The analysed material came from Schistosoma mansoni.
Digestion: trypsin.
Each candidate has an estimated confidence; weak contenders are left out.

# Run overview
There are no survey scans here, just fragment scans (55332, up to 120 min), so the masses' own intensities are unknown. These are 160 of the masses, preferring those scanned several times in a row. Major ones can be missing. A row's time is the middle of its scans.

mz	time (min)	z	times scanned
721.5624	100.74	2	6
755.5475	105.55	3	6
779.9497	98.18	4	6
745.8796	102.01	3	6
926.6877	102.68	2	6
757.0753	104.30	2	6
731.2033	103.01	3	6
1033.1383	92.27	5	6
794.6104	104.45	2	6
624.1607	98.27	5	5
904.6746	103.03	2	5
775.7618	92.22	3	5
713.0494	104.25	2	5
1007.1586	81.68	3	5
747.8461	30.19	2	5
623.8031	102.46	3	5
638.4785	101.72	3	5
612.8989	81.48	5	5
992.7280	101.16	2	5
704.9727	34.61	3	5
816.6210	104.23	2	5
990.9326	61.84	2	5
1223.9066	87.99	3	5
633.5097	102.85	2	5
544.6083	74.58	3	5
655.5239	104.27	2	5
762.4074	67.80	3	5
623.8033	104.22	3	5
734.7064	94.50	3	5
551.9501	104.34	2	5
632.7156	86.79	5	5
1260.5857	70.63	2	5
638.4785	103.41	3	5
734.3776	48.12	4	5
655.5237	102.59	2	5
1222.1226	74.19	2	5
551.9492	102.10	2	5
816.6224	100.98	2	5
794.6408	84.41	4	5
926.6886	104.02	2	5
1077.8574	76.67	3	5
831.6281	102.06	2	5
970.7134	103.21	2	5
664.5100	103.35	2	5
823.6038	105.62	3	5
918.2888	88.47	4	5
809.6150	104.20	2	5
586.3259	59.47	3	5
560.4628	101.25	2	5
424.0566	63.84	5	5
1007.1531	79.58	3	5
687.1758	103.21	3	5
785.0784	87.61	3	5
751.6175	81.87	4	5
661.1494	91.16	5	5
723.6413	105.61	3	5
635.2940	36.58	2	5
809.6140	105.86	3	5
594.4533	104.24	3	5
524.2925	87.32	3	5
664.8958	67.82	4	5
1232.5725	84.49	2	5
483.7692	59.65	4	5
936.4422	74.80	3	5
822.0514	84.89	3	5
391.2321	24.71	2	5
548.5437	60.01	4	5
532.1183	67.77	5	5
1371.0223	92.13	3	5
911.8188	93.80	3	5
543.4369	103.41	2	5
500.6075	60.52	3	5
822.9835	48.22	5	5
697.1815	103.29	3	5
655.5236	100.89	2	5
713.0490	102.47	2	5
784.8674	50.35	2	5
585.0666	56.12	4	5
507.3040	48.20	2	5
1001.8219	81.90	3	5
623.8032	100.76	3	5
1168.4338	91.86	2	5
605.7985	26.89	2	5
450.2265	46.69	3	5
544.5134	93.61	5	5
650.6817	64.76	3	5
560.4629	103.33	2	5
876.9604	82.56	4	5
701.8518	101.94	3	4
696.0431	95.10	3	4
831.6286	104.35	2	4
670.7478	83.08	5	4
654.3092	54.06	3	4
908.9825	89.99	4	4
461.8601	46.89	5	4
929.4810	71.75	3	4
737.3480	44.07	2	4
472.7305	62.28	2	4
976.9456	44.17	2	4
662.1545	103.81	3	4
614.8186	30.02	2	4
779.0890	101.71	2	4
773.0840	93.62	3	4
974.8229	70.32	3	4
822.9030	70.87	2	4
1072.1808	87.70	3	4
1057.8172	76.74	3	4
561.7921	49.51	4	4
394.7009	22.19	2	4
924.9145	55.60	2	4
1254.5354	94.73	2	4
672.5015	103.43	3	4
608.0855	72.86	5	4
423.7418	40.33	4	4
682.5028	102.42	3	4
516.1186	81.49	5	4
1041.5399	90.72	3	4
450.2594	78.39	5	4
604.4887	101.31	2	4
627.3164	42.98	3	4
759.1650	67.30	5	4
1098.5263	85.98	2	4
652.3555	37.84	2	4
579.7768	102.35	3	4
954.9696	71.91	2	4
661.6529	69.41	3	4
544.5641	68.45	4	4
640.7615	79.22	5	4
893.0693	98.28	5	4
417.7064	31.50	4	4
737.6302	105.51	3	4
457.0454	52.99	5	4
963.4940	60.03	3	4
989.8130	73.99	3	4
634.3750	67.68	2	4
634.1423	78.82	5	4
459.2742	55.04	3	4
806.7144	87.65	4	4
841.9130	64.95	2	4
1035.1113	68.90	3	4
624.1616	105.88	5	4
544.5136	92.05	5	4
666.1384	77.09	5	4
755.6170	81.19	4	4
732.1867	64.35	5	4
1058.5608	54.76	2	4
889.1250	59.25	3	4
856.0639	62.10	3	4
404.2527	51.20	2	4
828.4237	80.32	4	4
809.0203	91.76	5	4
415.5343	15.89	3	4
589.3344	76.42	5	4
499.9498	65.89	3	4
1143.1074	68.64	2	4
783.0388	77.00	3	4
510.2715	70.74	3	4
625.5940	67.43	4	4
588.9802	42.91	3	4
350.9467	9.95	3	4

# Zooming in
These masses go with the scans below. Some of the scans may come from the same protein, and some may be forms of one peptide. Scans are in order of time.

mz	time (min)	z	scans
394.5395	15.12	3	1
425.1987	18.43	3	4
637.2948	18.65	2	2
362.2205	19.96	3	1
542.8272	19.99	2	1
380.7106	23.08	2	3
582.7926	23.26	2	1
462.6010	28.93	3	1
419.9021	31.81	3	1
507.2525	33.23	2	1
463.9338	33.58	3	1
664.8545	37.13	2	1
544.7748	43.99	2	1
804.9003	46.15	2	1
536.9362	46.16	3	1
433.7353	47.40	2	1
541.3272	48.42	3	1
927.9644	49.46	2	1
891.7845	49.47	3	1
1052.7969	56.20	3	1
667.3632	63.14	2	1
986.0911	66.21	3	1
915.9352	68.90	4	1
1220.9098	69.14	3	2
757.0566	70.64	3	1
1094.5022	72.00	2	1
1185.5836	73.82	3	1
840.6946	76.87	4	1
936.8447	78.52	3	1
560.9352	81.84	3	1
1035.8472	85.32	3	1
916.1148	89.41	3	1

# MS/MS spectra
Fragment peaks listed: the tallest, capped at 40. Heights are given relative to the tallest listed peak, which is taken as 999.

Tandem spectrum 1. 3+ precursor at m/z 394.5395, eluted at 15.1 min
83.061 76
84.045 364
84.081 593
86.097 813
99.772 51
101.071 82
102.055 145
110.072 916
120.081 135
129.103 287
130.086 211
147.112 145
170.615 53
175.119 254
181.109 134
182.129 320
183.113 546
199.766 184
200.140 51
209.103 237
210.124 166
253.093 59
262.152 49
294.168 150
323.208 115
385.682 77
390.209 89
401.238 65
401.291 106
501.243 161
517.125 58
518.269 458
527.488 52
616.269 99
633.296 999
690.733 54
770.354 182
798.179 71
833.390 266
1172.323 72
Matched peaks: 175.119 y1, 262.152 y2, 390.209 y3, 518.269 y4, 633.296 y5, 770.354 y6, 385.682 y6²⁺, 501.243 y4-NH3, 616.269 y5-NH3, 210.124 b2-H2O, 323.208 b3-H2O, 101.071 a1, 200.140 a2, 181.109 int. AH-CO, 209.103 int. AH, 253.093 int. HD, 84.045 imm(Q-NH3), 86.097 imm(L/I), 110.072 imm(H)
Best hit: QVIAHDQQSR
Est. probability: 0.99
Also possible: n/a
Protein: Fer-1-related (A0A5K4EP01)

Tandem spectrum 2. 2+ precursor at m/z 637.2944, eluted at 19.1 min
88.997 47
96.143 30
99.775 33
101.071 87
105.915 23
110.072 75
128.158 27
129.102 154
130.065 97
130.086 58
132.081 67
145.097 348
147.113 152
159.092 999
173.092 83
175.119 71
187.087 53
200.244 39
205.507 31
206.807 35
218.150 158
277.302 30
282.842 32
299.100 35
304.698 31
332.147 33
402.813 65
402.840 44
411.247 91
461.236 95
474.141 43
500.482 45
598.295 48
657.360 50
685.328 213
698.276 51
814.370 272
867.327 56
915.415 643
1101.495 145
Matched peaks: 147.113 y1, 218.150 y2, 461.236 y4, 598.295 y5, 685.328 y6, 814.370 y7, 915.415 y8, 1101.495 y9, 173.092 b2, 129.102 y1-H2O, 130.086 y1-NH3, 145.097 a2, 110.072 imm(H), 159.092 imm(W)
Best hit: TAWTESHNEAK
Est. probability: 0.99
Also possible: n/a
Protein: Fer-1-related (A0A5K4EP01)

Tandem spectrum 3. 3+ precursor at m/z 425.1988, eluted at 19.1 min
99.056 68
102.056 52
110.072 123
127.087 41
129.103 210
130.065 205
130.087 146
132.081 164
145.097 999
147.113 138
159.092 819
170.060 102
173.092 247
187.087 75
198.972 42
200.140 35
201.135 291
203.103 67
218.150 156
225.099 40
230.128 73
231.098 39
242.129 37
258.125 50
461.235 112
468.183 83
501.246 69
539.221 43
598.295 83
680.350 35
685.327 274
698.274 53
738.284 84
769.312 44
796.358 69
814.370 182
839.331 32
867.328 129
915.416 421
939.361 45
The same neutral mass as scan 2, at another charge and at about the same time. The peaks in common include that scan's b2, y1, y2, y4, y5, y6, y7 and y8.
Matched peaks: 147.113 y1, 218.150 y2, 461.235 y4, 598.295 y5, 685.327 y6, 814.370 y7, 915.416 y8, 173.092 b2, 129.103 y1-H2O, 130.087 y1-NH3, 200.140 y2-H2O, 796.358 y7-H2O, 145.097 a2, 203.103 int. TE-CO, 225.099 int. SH, 230.128 int. AW-CO, 231.098 int. TE, 258.125 int. AW, 468.183 int. ESHN, 102.056 imm(E), 110.072 imm(H), 159.092 imm(W)
Best hit: TAWTESHNEAK
Est. probability: 0.99
Also possible: n/a
Protein: Fer-1-related (A0A5K4EP01)

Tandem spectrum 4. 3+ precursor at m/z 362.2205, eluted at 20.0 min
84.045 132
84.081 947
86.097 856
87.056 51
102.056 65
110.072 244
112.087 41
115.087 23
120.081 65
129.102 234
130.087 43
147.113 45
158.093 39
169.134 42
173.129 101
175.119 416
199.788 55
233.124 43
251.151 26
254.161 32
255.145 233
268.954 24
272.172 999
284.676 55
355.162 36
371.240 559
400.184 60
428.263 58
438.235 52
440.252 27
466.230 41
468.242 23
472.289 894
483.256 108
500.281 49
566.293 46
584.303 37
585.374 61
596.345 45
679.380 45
Matched peaks: 175.119 y1, 272.172 y2, 371.240 y3, 472.289 y4, 585.374 y5, 129.102 b2²⁺, 500.281 b4, 158.093 y1-NH3, 254.161 y2-H2O, 255.145 y2-NH3, 284.676 y5-NH3²⁺, 483.256 b4-NH3, 596.345 b5-NH3, 84.045 imm(E-H2O), 84.081 imm(K-NH3), 86.097 imm(L/I), 87.056 imm(N), 102.056 imm(E), 112.087 imm(R-NH3)
Best hit: KKENLTVPR
Est. probability: 0.99
Also possible: n/a
Protein: Fer-1-related (A0A5K4EP01)

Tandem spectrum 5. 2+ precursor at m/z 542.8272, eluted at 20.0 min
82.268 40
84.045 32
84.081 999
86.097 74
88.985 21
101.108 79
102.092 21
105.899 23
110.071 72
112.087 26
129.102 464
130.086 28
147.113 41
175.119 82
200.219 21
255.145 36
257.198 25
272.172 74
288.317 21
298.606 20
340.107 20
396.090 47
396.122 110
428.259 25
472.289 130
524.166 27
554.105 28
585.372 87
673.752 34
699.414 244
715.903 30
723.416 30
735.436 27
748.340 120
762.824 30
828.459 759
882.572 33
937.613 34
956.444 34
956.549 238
The same neutral mass as scan 4, at another charge and at about the same time. The peaks in common include that scan's y1, y2, y4 and y5.
Matched peaks: 175.119 y1, 272.172 y2, 472.289 y4, 585.372 y5, 699.414 y6, 828.459 y7, 956.549 y8, 257.198 b2, 255.145 y2-NH3, 101.108 a1, 84.045 imm(E-H2O), 84.081 imm(K-NH3), 86.097 imm(L/I), 112.087 imm(R-NH3)
Best hit: KKENLTVPR
Est. probability: 0.99
Also possible: n/a
Protein: Fer-1-related (A0A5K4EP01)

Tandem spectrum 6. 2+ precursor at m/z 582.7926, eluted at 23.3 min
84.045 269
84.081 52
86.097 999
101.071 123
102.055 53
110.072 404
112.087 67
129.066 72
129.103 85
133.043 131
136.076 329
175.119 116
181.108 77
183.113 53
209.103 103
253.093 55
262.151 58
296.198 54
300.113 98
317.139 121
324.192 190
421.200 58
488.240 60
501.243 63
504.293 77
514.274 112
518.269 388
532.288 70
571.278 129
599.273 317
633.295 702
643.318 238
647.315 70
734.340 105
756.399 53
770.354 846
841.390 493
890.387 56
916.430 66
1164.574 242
Against scan 1, the neutral mass is about 17.03 Da lighter. Recurring here: scan 1's y1, y2, y4, y5 and y6.
Matched peaks: 175.119 y1, 262.151 y2, 518.269 y4, 633.295 y5, 770.354 y6, 841.390 y7, 421.200 y7²⁺, 324.192 b3, 532.288 b5, 647.315 b6, 501.243 y4-NH3, 514.274 b5-H2O, 84.045 a1, 183.113 a2, 296.198 a3, 504.293 a5, 1164.574 precursor, 181.108 int. AH-CO, 209.103 int. AH, 253.093 int. HD, 86.097 imm(L/I), 101.071 imm(Q), 110.072 imm(H), 112.087 imm(R-NH3)
Best hit: [-17.0265]-QVIAHDQQSR
Est. probability: 0.99
Also possible: n/a
Protein: Fer-1-related (A0A5K4EP01)

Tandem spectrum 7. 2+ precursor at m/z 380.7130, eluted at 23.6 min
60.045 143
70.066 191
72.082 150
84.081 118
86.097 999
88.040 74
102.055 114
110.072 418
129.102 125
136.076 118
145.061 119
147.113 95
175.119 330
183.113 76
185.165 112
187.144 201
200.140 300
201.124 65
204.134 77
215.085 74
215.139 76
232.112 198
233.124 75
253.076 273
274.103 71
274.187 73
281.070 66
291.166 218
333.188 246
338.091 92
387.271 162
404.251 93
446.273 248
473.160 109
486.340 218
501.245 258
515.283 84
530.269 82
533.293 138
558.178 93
Matched peaks: 147.113 y1, 204.134 y2, 291.166 y3, 404.251 y4, 533.293 y5, 129.102 y1-H2O, 515.283 y5-H2O, 200.140 a2, 60.045 imm(S), 84.081 imm(K-NH3), 86.097 imm(L/I), 102.055 imm(E)
Best hit: NIEISGK
Est. probability: 0.99
Also possible: n/a
Protein: Fer-1-related (A0A5K4EP01)

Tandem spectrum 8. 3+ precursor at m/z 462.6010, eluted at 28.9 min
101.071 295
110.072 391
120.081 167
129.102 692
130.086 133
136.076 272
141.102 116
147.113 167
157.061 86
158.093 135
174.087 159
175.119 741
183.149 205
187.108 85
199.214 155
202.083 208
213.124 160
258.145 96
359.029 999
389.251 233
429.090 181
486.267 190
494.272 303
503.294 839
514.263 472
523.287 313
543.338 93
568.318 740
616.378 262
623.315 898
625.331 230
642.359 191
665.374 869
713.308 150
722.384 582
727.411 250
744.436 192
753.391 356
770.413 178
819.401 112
Matched peaks: 175.119 y1, 389.251 y3, 503.294 y4, 616.378 y5, 744.436 y6, 642.359 b5, 770.413 b6, 158.093 y1-NH3, 486.267 y4-NH3, 727.411 y6-NH3, 625.331 b5-NH3, 753.391 b6-NH3, 514.263 int. LRED, 101.071 imm(Q)
Best hit: KLREDQLNTLR
Est. probability: 0.99
Also possible: n/a
Protein: Fer-1-related (A0A5K4EP01)

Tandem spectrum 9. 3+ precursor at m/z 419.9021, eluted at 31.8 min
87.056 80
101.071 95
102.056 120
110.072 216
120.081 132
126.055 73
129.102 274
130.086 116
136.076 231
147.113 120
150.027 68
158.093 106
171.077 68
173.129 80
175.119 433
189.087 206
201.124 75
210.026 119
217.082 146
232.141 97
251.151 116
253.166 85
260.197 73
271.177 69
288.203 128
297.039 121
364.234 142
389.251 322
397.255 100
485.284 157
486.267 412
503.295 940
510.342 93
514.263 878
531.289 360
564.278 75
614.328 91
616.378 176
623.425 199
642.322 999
Compared with scan 8, this peptide measures about 128.10 Da lighter. Recurring here: that scan's y1, y3, y4 and y5. Shifted by that mass: that scan's b5 to 514.263 (b4 here), b6 to 642.322 (b5 here).
Matched peaks: 175.119 y1, 288.203 y2, 389.251 y3, 503.295 y4, 616.378 y5, 514.263 b4, 642.322 b5, 158.093 y1-NH3, 271.177 y2-NH3, 485.284 y4-H2O, 486.267 y4-NH3, 253.166 b2-NH3, 614.328 a5, 87.056 imm(N), 101.071 imm(Q), 102.056 imm(E)
Best hit: LREDQLNTLR
Est. probability: 0.99
Also possible: n/a
Protein: Fer-1-related (A0A5K4EP01)

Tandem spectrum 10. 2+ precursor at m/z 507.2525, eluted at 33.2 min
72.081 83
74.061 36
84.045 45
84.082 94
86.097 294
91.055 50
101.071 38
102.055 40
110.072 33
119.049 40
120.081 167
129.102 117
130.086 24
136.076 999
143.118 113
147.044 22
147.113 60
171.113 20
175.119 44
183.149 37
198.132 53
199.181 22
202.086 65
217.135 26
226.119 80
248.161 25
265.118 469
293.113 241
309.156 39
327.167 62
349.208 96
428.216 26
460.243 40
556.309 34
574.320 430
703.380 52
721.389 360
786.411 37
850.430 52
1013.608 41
Matched peaks: 147.113 y1, 248.161 y2, 349.208 y3, 574.320 y5, 721.389 y6, 850.430 y7, 293.113 b2, 129.102 y1-H2O, 130.086 y1-NH3, 460.243 y4-NH3, 556.309 y5-H2O, 703.380 y6-H2O, 265.118 a2, 226.119 int. PQ, 309.156 int. PQT-H2O, 327.167 int. PQT, 428.216 int. PQTT, 74.061 imm(T), 84.045 imm(E-H2O), 84.082 imm(K-NH3), 101.071 imm(Q), 102.055 imm(E), 120.081 imm(F), 136.076 imm(Y)
Best hit: YEFPQTTK
Est. probability: 0.99
Also possible: n/a
Protein: Fer-1-related (A0A5K4EP01)

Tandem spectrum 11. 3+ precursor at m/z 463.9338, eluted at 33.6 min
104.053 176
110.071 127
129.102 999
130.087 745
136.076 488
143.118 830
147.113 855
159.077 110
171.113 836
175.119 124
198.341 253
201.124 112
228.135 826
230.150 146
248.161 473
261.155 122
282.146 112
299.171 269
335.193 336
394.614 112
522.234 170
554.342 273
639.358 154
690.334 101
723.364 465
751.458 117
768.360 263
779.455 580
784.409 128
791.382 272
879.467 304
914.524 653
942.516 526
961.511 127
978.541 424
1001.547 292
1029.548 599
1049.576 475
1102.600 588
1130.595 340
Matched peaks: 147.113 y1, 248.161 y2, 335.193 y3, 723.364 y6, 879.467 y7, 978.541 y8, 1049.576 y9, 171.113 b2, 228.135 b3, 129.102 y1-H2O, 130.087 y1-NH3, 230.150 y2-H2O, 961.511 y8-NH3, 143.118 a2, 299.171 int. GGLA, 136.076 imm(Y)
Best hit: LGGLAVRPQYSTK
Est. probability: 0.99
Also possible: n/a
Protein: Fer-1-related (A0A5K4EP01)

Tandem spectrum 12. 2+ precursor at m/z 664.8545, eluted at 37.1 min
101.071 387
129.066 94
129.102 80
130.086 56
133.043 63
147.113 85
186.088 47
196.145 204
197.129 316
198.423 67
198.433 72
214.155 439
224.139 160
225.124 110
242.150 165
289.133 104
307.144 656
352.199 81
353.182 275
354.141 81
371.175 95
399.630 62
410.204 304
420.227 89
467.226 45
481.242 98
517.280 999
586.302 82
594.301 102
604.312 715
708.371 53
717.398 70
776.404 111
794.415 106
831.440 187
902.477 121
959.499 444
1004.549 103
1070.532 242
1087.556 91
Matched peaks: 147.113 y1, 307.144 y2, 420.227 y3, 517.280 y4, 604.312 y5, 717.398 y6, 831.440 y7, 902.477 y8, 959.499 y9, 1087.556 y10, 242.150 b2, 129.102 y1-H2O, 130.086 y1-NH3, 289.133 y2-H2O, 586.302 y5-H2O, 1070.532 y10-NH3, 224.139 b2-H2O, 225.124 b2-NH3, 352.199 b3-H2O, 353.182 b3-NH3, 410.204 b4-NH3, 481.242 b5-NH3, 594.301 b6-H2O, 708.371 b7-NH3, 794.415 b8-H2O, 1004.549 b10-H2O, 101.071 a1, 214.155 a2, 129.066 int. GA, 186.088 int. QG, 371.175 int. PIC[+57.0215], 133.043 imm(C(cam))
Best hit: QLQGANISPIC[+57.0215]K
Est. probability: 0.99
Also possible: n/a
Protein: Fer-1-related (A0A5K4EP01)

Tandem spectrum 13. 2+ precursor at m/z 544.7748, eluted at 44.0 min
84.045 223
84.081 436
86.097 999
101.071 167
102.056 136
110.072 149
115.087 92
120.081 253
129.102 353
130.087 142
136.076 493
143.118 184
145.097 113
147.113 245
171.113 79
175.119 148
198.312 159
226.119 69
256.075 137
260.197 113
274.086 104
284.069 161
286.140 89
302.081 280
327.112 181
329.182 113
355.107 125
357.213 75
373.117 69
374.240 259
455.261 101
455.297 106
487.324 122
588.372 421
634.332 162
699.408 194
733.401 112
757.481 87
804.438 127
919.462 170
Matched peaks: 147.113 y1, 260.197 y2, 374.240 y3, 487.324 y4, 588.372 y5, 302.081 b3, 373.117 b4, 129.102 y1-H2O, 130.087 y1-NH3, 357.213 y3-NH3, 699.408 y6-NH3, 284.069 b3-H2O, 355.107 b4-H2O, 274.086 a3, 329.182 int. TIN, 84.045 imm(Q-NH3), 84.081 imm(K-NH3), 86.097 imm(L/I), 101.071 imm(Q)
Best hit: C[+39.9949]GTAQTINLK
Est. probability: 0.70
Also possible: n/a
Protein: Fer-1-related (A0A5K4EP01), if the peptide is right

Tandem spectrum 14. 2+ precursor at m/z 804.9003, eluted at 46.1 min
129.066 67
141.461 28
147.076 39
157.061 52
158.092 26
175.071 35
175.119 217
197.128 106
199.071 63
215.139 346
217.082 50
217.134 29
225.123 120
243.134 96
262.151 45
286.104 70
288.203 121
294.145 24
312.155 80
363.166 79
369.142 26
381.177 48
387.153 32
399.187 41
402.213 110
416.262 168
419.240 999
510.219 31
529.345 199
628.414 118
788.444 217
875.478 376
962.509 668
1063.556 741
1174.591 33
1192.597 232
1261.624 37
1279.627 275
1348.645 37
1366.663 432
Matched peaks: 175.119 y1, 288.203 y2, 416.262 y3, 529.345 y4, 628.414 y5, 788.444 y6, 875.478 y7, 962.509 y8, 1063.556 y9, 1192.597 y10, 1279.627 y11, 1366.663 y12, 243.134 b2, 158.092 y1-NH3, 1174.591 y10-H2O, 1261.624 y11-H2O, 1348.645 y12-H2O, 225.123 b2-H2O, 312.155 b3-H2O, 399.187 b4-H2O, 215.139 a2, 147.076 int. SS-CO, 157.061 int. SS-H2O, 175.071 int. SS, 199.071 int. SE-H2O, 217.082 int. SE
Best hit: ELSSETSSC[+57.0215]VLQIR
Est. probability: 0.99
Also possible: n/a
Protein: Fer-1-related (A0A5K4EP01)

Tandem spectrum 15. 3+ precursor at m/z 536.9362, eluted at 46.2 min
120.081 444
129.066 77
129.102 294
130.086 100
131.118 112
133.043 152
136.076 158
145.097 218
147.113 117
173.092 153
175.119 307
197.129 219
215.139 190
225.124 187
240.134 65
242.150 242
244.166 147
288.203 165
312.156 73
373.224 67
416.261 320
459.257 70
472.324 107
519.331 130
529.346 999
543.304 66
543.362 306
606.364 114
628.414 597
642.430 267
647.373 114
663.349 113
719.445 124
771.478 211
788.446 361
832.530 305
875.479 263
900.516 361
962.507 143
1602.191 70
Same neutral mass as scan 14, at another charge and at about the same time. The peaks in common include scan 14's y1, y2, y3, y4, y5, y6, y7 and y8.
Matched peaks: 175.119 y1, 288.203 y2, 416.261 y3, 529.346 y4, 628.414 y5, 788.446 y6, 875.479 y7, 962.507 y8, 225.124 b2-H2O, 312.156 b3-H2O, 215.139 a2, 133.043 imm(C(cam))
Best hit: ELSSETSSC[+57.0215]VLQIR
Est. probability: 0.99
Also possible: n/a
Protein: Fer-1-related (A0A5K4EP01)
Looks chimeric with: LQLLSPFKK/2 at m/z 537.34, with 147.113 y1, 242.150 b2, 519.331 y4, 606.364 y5, 719.445 y6, 832.530 y7

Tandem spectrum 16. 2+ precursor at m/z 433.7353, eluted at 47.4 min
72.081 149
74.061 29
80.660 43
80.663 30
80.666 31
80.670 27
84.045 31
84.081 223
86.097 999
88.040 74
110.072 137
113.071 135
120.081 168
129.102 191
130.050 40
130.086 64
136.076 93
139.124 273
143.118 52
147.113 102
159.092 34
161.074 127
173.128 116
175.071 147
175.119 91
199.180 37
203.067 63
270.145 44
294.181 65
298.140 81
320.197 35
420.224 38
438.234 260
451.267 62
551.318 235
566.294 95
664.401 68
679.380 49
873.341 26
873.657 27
Matched peaks: 147.113 y1, 294.181 y2, 438.234 y4, 551.318 y5, 664.401 y6, 203.067 b2, 129.102 y1-H2O, 130.086 y1-NH3, 420.224 y4-H2O, 298.140 b3-H2O, 88.040 a1, 175.071 a2, 84.081 imm(K-NH3), 86.097 imm(L/I), 120.081 imm(F)
Best hit: DSLIGSFK
Est. probability: 0.99
Also possible: n/a
Protein: Fer-1-related (A0A5K4EP01)

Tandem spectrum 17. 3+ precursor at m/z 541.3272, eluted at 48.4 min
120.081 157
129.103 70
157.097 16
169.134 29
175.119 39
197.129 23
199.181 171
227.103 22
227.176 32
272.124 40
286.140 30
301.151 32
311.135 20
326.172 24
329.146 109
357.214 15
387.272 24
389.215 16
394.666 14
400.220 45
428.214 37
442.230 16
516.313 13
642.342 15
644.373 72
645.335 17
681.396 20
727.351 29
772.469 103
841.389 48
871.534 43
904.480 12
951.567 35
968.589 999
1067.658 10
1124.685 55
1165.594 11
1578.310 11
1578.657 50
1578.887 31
Matched peaks: 175.119 y1, 387.272 y3, 516.313 y4, 644.373 y5, 772.469 y6, 871.534 y7, 968.589 y8, 1067.658 y9, 1124.685 y10, 227.176 b2, 951.567 y8-NH3, 199.181 a2, 129.103 int. VG-CO, 157.097 int. VG, 169.134 int. VP-CO, 197.129 int. VP, 272.124 int. GDV, 286.140 int. LGD, 329.146 int. GDVG, 681.396 int. PVKQEV
Best hit: ILGDVGVPVKQEVLR
Est. probability: 0.99
Also possible: n/a
Protein: Fer-1-related (A0A5K4EP01)

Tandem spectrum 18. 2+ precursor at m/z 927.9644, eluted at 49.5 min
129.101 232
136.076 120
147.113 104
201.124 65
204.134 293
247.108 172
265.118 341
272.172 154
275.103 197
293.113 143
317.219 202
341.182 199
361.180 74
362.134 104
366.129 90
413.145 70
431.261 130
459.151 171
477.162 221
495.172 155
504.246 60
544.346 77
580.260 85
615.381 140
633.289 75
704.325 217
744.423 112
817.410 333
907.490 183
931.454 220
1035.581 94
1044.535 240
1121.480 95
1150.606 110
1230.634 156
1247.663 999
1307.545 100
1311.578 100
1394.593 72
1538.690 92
Matched peaks: 147.113 y1, 204.134 y2, 317.219 y3, 431.261 y4, 544.346 y5, 615.381 y6, 744.423 y7, 907.490 y8, 1035.581 y9, 1150.606 y10, 1247.663 y11, 293.113 b2, 495.172 b4, 1311.578 b11, 1538.690 b13, 129.101 y1-H2O, 1230.634 y11-NH3, 275.103 b2-H2O, 362.134 b3-H2O, 477.162 b4-H2O, 704.325 b12-NH3²⁺, 265.118 a2, 341.182 int. PDK, 366.129 int. YSD, 504.246 int. PDKY, 633.289 int. PDKYE, 136.076 imm(Y)
Best hit: EYSDLPDKYEALNLGK
Est. probability: 0.99
Also possible: n/a
Protein: Fer-1-related (A0A5K4EP01)

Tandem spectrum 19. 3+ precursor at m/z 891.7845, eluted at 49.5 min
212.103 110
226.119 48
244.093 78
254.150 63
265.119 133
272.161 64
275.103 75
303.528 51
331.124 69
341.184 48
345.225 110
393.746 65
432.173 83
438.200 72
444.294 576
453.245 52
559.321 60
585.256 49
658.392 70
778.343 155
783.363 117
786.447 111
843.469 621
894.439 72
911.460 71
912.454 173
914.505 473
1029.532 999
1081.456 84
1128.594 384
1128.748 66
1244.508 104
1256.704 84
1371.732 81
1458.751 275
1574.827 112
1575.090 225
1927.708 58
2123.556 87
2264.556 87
Matched peaks: 345.225 y3, 444.294 y4, 559.321 y5, 658.392 y6, 786.447 y8, 843.469 y9, 914.505 y10, 1029.532 y11, 1128.594 y12, 1256.704 y13, 1371.732 y14, 1458.751 y15, 272.161 b3, 254.150 b3-H2O, 341.184 b4-H2O, 585.256 b6-NH3, 244.093 int. NE, 331.124 int. SNE, 432.173 int. TSNE
Best hit: GLTSNEIEQGSVSDKVDAGGAVDVGLR
Est. probability: 0.99
Also possible: n/a
Protein: Fer-1-related (A0A5K4EP01)

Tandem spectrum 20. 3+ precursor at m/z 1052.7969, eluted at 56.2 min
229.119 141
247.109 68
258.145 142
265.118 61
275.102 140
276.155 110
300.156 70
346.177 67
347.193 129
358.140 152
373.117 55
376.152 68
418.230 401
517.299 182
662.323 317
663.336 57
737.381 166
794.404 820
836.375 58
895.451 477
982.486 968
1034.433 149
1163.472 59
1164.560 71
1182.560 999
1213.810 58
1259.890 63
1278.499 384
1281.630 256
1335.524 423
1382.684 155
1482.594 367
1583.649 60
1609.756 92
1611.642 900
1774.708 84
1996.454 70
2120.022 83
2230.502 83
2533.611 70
Matched peaks: 276.155 y2, 347.193 y3, 418.230 y4, 517.299 y5, 737.381 y7, 794.404 y8, 895.451 y9, 982.486 y10, 1182.560 y12, 1281.630 y13, 1382.684 y14, 229.119 b2, 662.323 b5, 1034.433 b8, 1163.472 b9, 1278.499 b10, 1335.524 b11, 1482.594 b12, 1611.642 b13, 1774.708 b14, 258.145 y2-H2O, 663.336 y6-NH3, 1164.560 y12-H2O, 1583.649 a13, 247.109 int. YT-H2O, 265.118 int. YT, 300.156 int. VEA, 373.117 int. PC[+57.0215]D
Best hit: IDYNRPC[+57.0215]DEDGFEYTVEASTGGYVAAEK
Est. probability: 0.99
Also possible: n/a
Protein: Fer-1-related (A0A5K4EP01)

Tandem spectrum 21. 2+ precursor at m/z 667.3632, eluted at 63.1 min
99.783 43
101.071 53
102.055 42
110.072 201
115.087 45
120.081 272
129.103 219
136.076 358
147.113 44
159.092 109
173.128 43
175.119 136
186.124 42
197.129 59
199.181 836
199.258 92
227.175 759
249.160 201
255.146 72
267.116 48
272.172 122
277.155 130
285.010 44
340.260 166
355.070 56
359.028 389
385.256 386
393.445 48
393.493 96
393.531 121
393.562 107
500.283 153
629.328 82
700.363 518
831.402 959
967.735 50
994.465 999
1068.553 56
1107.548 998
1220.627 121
Matched peaks: 175.119 y1, 272.172 y2, 385.256 y3, 500.283 y4, 629.328 y5, 700.363 y6, 831.402 y7, 994.465 y8, 1107.548 y9, 1220.627 y10, 227.175 b2, 340.260 b3, 255.146 y2-NH3, 199.181 a2, 249.160 int. LY-CO, 277.155 int. LY, 102.055 imm(E), 136.076 imm(Y)
Best hit: ILLYMAEDLPR
Est. probability: 0.99
Also possible: n/a
Protein: Fer-1-related (A0A5K4EP01)

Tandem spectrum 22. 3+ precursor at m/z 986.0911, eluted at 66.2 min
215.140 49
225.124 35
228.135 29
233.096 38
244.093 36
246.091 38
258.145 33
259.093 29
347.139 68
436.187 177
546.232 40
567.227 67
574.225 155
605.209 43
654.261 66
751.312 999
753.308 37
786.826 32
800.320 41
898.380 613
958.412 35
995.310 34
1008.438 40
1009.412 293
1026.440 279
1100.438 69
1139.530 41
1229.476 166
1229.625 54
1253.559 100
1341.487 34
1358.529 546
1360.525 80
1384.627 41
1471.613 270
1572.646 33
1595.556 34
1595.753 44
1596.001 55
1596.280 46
Matched peaks: 436.187 y3, 567.227 y4, 654.261 y5, 751.312 y6, 898.380 y7, 1026.440 y8, 1139.530 y9, 1253.559 y10, 574.225 b5, 800.320 b7, 1100.438 b9, 1229.476 b10, 1358.529 b11, 1471.613 b12, 1572.646 b13, 786.826 b13²⁺, 258.145 y2-H2O, 1008.438 y8-H2O, 1009.412 y8-NH3, 1341.487 b11-NH3, 546.232 a5, 215.140 int. IT, 228.135 int. NI, 233.096 int. TM, 244.093 int. NE, 246.091 int. MN, 259.093 int. EE, 347.139 int. TMN, 605.209 int. PSMC[+57.0215]E
Best hit: YGTDHPEWNEEITMNIQFPSMC[+57.0215]EK
Est. probability: 0.99
Also possible: n/a
Protein: Fer-1-related (A0A5K4EP01)

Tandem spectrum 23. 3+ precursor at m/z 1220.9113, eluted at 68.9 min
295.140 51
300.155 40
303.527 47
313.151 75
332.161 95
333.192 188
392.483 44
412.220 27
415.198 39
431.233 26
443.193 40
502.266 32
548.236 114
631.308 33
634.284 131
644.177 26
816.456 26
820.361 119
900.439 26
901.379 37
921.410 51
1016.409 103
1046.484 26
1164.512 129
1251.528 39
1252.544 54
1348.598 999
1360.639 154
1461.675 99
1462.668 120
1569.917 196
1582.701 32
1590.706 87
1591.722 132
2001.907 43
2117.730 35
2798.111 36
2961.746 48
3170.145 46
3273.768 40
Matched peaks: 333.192 y2, 634.284 y5, 820.361 y6, 921.410 y7, 1164.512 y9, 1251.528 y10, 1348.598 y11, 1461.675 y12, 1590.706 y13, 2001.907 y17, 300.155 b3, 631.308 b6, 1046.484 b10, 295.140 int. PNT-H2O, 313.151 int. PNT, 332.161 int. PAY, 412.220 int. KGEP, 548.236 int. PAYTD, 1462.668 y12 13C, 1591.722 y13 13C
Best hit: VAEPAYTDAQGELKGEPNTVELPSGWTWADDWK
Est. probability: 0.90
Also possible: n/a
Protein: Fer-1-related (A0A5K4EP01)

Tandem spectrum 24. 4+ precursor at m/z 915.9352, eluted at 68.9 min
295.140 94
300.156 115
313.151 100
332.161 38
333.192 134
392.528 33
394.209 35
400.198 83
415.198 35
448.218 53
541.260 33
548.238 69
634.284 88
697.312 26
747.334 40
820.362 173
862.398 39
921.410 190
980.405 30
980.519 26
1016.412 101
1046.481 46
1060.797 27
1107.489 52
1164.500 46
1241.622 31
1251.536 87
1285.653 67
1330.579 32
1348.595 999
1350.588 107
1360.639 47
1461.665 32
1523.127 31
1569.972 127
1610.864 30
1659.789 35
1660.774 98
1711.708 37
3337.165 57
The same neutral mass as scan 23, at another charge and at about the same time. Recurring here: scan 23's y2, y5, y6, y7, y9, y10, y11 and y12.
Matched peaks: 333.192 y2, 448.218 y3, 634.284 y5, 820.362 y6, 921.410 y7, 1107.489 y8, 1164.500 y9, 1251.536 y10, 1348.595 y11, 1461.665 y12, 300.156 b3, 1046.481 b10, 1659.789 b16, 1330.579 y11-H2O, 295.140 int. PNT-H2O, 313.151 int. PNT, 332.161 int. PAY, 541.260 int. PNTVE, 548.238 int. PAYTD
Best hit: VAEPAYTDAQGELKGEPNTVELPSGWTWADDWK
Est. probability: 0.90
Also possible: n/a
Protein: Fer-1-related (A0A5K4EP01)

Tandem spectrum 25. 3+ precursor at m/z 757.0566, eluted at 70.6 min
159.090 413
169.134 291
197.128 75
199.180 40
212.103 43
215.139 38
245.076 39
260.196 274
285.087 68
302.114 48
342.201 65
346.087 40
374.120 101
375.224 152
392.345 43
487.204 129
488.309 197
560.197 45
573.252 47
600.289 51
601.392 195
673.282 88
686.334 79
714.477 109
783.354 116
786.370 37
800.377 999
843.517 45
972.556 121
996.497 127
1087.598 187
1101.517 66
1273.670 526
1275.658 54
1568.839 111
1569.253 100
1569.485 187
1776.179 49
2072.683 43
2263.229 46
Matched peaks: 260.196 y2, 375.224 y3, 488.309 y4, 601.392 y5, 714.477 y6, 843.517 y7, 972.556 y8, 1087.598 y9, 1273.670 y10, 573.252 b5, 686.334 b6, 800.377 b7, 996.497 b9, 783.354 b7-NH3, 169.134 int. PV-CO, 197.128 int. PV, 212.103 int. NP, 245.076 int. DE, 302.114 int. WD, 342.201 int. IID, 346.087 int. DDD, 374.120 int. DEE, 487.204 int. DEEI, 560.197 int. WDEE, 159.090 imm(W)
Best hit: VKDDDLNPVWDEEIIIDLK
Est. probability: 0.99
Also possible: n/a
Protein: Fer-1-related (A0A5K4EP01)

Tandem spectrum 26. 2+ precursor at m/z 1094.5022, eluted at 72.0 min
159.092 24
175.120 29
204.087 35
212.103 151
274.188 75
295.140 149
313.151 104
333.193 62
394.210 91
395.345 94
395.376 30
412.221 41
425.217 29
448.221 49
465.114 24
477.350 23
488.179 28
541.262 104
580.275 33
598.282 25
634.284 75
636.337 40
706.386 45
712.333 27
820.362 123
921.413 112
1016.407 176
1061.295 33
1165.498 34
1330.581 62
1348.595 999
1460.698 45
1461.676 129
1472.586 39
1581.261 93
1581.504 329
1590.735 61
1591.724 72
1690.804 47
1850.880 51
Relative to scan 24, this peptide measures about 1472.72 Da lighter. The peaks in common include scan 24's y2, y3, y5, y6, y7, y11 and y12.
Matched peaks: 333.193 y2, 448.221 y3, 634.284 y5, 820.362 y6, 921.413 y7, 1348.595 y11, 1461.676 y12, 1590.735 y13, 598.282 b6, 1330.581 y11-H2O, 580.275 b6-H2O, 212.103 int. PN, 295.140 int. PNT-H2O, 313.151 int. PNT, 412.221 int. PNTV, 488.179 int. WADD, 541.262 int. PNTVE, 159.092 imm(W)
Best hit: GEPNTVELPSGWTWADDWK
Est. probability: 0.90
Also possible: n/a
Protein: Fer-1-related (A0A5K4EP01)

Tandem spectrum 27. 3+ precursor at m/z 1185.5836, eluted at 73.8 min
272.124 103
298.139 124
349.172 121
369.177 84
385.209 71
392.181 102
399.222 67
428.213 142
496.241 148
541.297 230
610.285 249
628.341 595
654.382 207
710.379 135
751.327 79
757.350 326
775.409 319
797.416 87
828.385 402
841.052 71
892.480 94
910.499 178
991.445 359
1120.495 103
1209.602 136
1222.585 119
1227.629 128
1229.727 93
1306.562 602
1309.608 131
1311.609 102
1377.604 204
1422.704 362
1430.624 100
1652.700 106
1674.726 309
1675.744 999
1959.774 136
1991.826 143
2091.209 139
Matched peaks: 349.172 y3, 496.241 y4, 610.285 y5, 757.350 y6, 828.385 y7, 991.445 y8, 1120.495 y9, 1306.562 y10, 1377.604 y11, 1674.726 y14, 399.222 b4, 654.382 b7, 1209.602 b23-NH3²⁺, 272.124 int. GDV, 298.139 int. EPA, 369.177 int. PAEA, 385.209 int. LGDV, 710.379 int. PVKQEQ
Best hit: ILGDVGVPVKQEQSLSTEPAEAWEYAFNFDSK
Est. probability: 0.90
Also possible: n/a
Protein: a variant or close relative of Fer-1-related (A0A5K4EP01)

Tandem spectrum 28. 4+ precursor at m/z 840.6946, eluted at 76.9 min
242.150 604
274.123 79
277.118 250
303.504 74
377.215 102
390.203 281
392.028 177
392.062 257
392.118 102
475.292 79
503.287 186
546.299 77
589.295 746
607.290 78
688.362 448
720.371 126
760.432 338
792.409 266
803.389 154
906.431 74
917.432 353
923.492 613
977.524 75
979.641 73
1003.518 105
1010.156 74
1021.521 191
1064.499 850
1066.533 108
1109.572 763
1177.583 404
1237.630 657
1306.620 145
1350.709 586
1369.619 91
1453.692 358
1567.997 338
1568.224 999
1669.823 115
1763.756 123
Matched peaks: 546.299 y4, 760.432 y6, 923.492 y7, 1109.572 y8, 1237.630 y9, 1350.709 y10, 242.150 b2, 1003.518 y16-NH3²⁺
Best hit: LQITPAVRLDTETTWANVLQWYTIEKNR
Est. probability: 0.90
Also possible: n/a
Protein: Fer-1-related (A0A5K4EP01)

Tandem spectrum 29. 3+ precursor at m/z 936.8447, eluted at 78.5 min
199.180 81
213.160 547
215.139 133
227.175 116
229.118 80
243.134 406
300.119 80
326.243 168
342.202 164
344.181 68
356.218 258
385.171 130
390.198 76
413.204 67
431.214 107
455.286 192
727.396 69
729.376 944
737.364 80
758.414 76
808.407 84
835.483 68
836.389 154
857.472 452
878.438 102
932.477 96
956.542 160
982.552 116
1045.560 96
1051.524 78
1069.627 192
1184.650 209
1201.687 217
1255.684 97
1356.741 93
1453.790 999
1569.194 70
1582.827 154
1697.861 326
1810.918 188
Matched peaks: 390.198 y3, 729.376 y6, 857.472 y7, 956.542 y8, 1069.627 y9, 1184.650 y10, 1255.684 y11, 1356.741 y12, 1453.790 y13, 727.396 y13²⁺, 1582.827 y14, 1697.861 y15, 213.160 b2, 326.243 b3, 455.286 b4, 199.180 int. LL-CO, 215.139 int. LE-CO, 227.175 int. LL, 229.118 int. LD, 243.134 int. LE, 342.202 int. LLD, 344.181 int. TEL, 356.218 int. LLE, 385.171 int. PTAD, 431.214 int. ELST
Best hit: VLLELSTELLDEPTADLVKPLEQDK
Est. probability: 0.99
Also possible: n/a
Protein: Fer-1-related (A0A5K4EP01)

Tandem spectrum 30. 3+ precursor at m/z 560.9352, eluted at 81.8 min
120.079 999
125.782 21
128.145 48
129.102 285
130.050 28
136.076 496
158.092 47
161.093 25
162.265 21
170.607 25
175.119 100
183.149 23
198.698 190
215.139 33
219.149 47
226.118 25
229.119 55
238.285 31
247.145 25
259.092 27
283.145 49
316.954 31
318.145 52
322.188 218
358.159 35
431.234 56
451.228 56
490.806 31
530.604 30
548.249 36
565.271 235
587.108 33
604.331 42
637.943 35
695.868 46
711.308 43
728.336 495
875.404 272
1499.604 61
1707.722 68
Matched peaks: 175.119 y1, 322.188 y2, 451.228 y3, 226.118 y3²⁺, 565.271 y4, 728.336 y5, 875.404 y6, 158.092 y1-NH3, 548.249 y4-NH3, 711.308 y5-NH3, 318.145 b3-H2O, 161.093 a2, 219.149 int. FV-CO, 229.119 int. VE, 247.145 int. FV, 259.092 int. EE, 358.159 int. VEE, 120.079 imm(F), 136.076 imm(Y)
Best hit: TSFVEELFYNEFR
Est. probability: 0.99
Also possible: n/a
Protein: Fer-1-related (A0A5K4EP01)

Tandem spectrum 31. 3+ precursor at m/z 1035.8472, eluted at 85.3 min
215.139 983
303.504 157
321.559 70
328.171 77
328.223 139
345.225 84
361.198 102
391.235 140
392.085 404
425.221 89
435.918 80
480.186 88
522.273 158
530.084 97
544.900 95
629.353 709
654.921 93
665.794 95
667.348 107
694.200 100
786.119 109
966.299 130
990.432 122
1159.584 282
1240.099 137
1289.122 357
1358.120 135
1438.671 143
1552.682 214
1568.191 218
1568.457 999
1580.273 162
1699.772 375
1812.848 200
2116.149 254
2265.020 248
Matched peaks: 345.225 y3, 629.353 y5, 1159.584 y10, 1699.772 y14, 1812.848 y15, 1240.099 y21²⁺, 215.139 b2, 328.223 b3, 328.171 int. PVM, 391.235 int. PPPV, 425.221 int. PPVM, 522.273 int. PPPVM, 667.348 int. PPVMIE
Best hit: TILSDPPPVMIELFDYDQLSSDHFLGR
Est. probability: 0.90
Also possible: n/a
Protein: Fer-1-related (A0A5K4EP01)

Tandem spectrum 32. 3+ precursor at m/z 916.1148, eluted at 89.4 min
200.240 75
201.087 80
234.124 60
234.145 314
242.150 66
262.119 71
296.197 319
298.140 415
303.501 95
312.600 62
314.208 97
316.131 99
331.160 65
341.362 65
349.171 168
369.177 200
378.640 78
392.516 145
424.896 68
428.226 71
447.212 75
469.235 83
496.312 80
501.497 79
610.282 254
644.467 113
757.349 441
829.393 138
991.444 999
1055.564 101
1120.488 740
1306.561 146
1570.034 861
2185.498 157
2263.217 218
Matched peaks: 234.145 y2, 349.171 y3, 610.282 y5, 757.349 y6, 991.444 y8, 1120.488 y9, 1306.561 y10, 314.208 b3, 331.160 y3-H2O, 296.197 b3-H2O, 1055.564 b10-NH3, 201.087 int. AE, 234.124 int. FN-CO, 242.150 int. LQ, 262.119 int. FN, 298.140 int. EPA, 316.131 int. WE, 369.177 int. PAEA
Best hit: LSLLQSLSTEPAEAWEYAFNFDSK
Est. probability: 0.90
Also possible: n/a
Protein: Fer-1-related (A0A5K4EP01)

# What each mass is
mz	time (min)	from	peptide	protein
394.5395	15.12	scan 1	QVIAHDQQSR	Fer-1-related (A0A5K4EP01)
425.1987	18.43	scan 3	TAWTESHNEAK	Fer-1-related (A0A5K4EP01)
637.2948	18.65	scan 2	TAWTESHNEAK	Fer-1-related (A0A5K4EP01)
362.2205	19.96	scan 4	KKENLTVPR	Fer-1-related (A0A5K4EP01)
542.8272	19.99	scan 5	KKENLTVPR	Fer-1-related (A0A5K4EP01)
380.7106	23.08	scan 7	NIEISGK	Fer-1-related (A0A5K4EP01)
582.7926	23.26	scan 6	[-17.0265]-QVIAHDQQSR	Fer-1-related (A0A5K4EP01)
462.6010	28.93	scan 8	KLREDQLNTLR	Fer-1-related (A0A5K4EP01)
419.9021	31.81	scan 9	LREDQLNTLR	Fer-1-related (A0A5K4EP01)
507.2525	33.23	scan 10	YEFPQTTK	Fer-1-related (A0A5K4EP01)
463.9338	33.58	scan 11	LGGLAVRPQYSTK	Fer-1-related (A0A5K4EP01)
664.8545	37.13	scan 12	QLQGANISPIC[+57.0215]K	Fer-1-related (A0A5K4EP01)
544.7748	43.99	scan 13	C[+39.9949]GTAQTINLK (uncertain)	Fer-1-related (A0A5K4EP01), if the peptide is right
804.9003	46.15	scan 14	ELSSETSSC[+57.0215]VLQIR	Fer-1-related (A0A5K4EP01)
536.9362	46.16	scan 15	ELSSETSSC[+57.0215]VLQIR	Fer-1-related (A0A5K4EP01)
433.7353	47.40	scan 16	DSLIGSFK	Fer-1-related (A0A5K4EP01)
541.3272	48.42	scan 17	ILGDVGVPVKQEVLR	Fer-1-related (A0A5K4EP01)
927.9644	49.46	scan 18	EYSDLPDKYEALNLGK	Fer-1-related (A0A5K4EP01)
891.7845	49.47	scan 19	GLTSNEIEQGSVSDKVDAGGAVDVGLR	Fer-1-related (A0A5K4EP01)
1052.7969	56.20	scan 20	IDYNRPC[+57.0215]DEDGFEYTVEASTGGYVAAEK	Fer-1-related (A0A5K4EP01)
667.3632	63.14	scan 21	ILLYMAEDLPR	Fer-1-related (A0A5K4EP01)
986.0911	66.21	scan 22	YGTDHPEWNEEITMNIQFPSMC[+57.0215]EK	Fer-1-related (A0A5K4EP01)
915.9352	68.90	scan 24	VAEPAYTDAQGELKGEPNTVELPSGWTWADDWK	Fer-1-related (A0A5K4EP01)
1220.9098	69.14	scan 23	VAEPAYTDAQGELKGEPNTVELPSGWTWADDWK	Fer-1-related (A0A5K4EP01)
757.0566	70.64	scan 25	VKDDDLNPVWDEEIIIDLK	Fer-1-related (A0A5K4EP01)
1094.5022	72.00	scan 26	GEPNTVELPSGWTWADDWK	Fer-1-related (A0A5K4EP01)
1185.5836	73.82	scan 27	ILGDVGVPVKQEQSLSTEPAEAWEYAFNFDSK	a variant or close relative of Fer-1-related (A0A5K4EP01)
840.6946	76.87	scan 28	LQITPAVRLDTETTWANVLQWYTIEKNR	Fer-1-related (A0A5K4EP01)
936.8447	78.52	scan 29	VLLELSTELLDEPTADLVKPLEQDK	Fer-1-related (A0A5K4EP01)
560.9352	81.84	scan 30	TSFVEELFYNEFR	Fer-1-related (A0A5K4EP01)
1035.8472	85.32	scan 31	TILSDPPPVMIELFDYDQLSSDHFLGR	Fer-1-related (A0A5K4EP01)
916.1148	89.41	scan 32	LSLLQSLSTEPAEAWEYAFNFDSK	Fer-1-related (A0A5K4EP01)

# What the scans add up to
- Scans 1, 2, 3, 4, 5, 6, 7, 8, 9, 10, 11, 12, 14, 15, 16, 17, 18, 19, 20, 21, 22, 23, 24, 25, 26, 27, 28, 29, 30, 31 and 32: 26 peptides of Fer-1-related (A0A5K4EP01) or of its close relatives. Scan 13 may belong here too.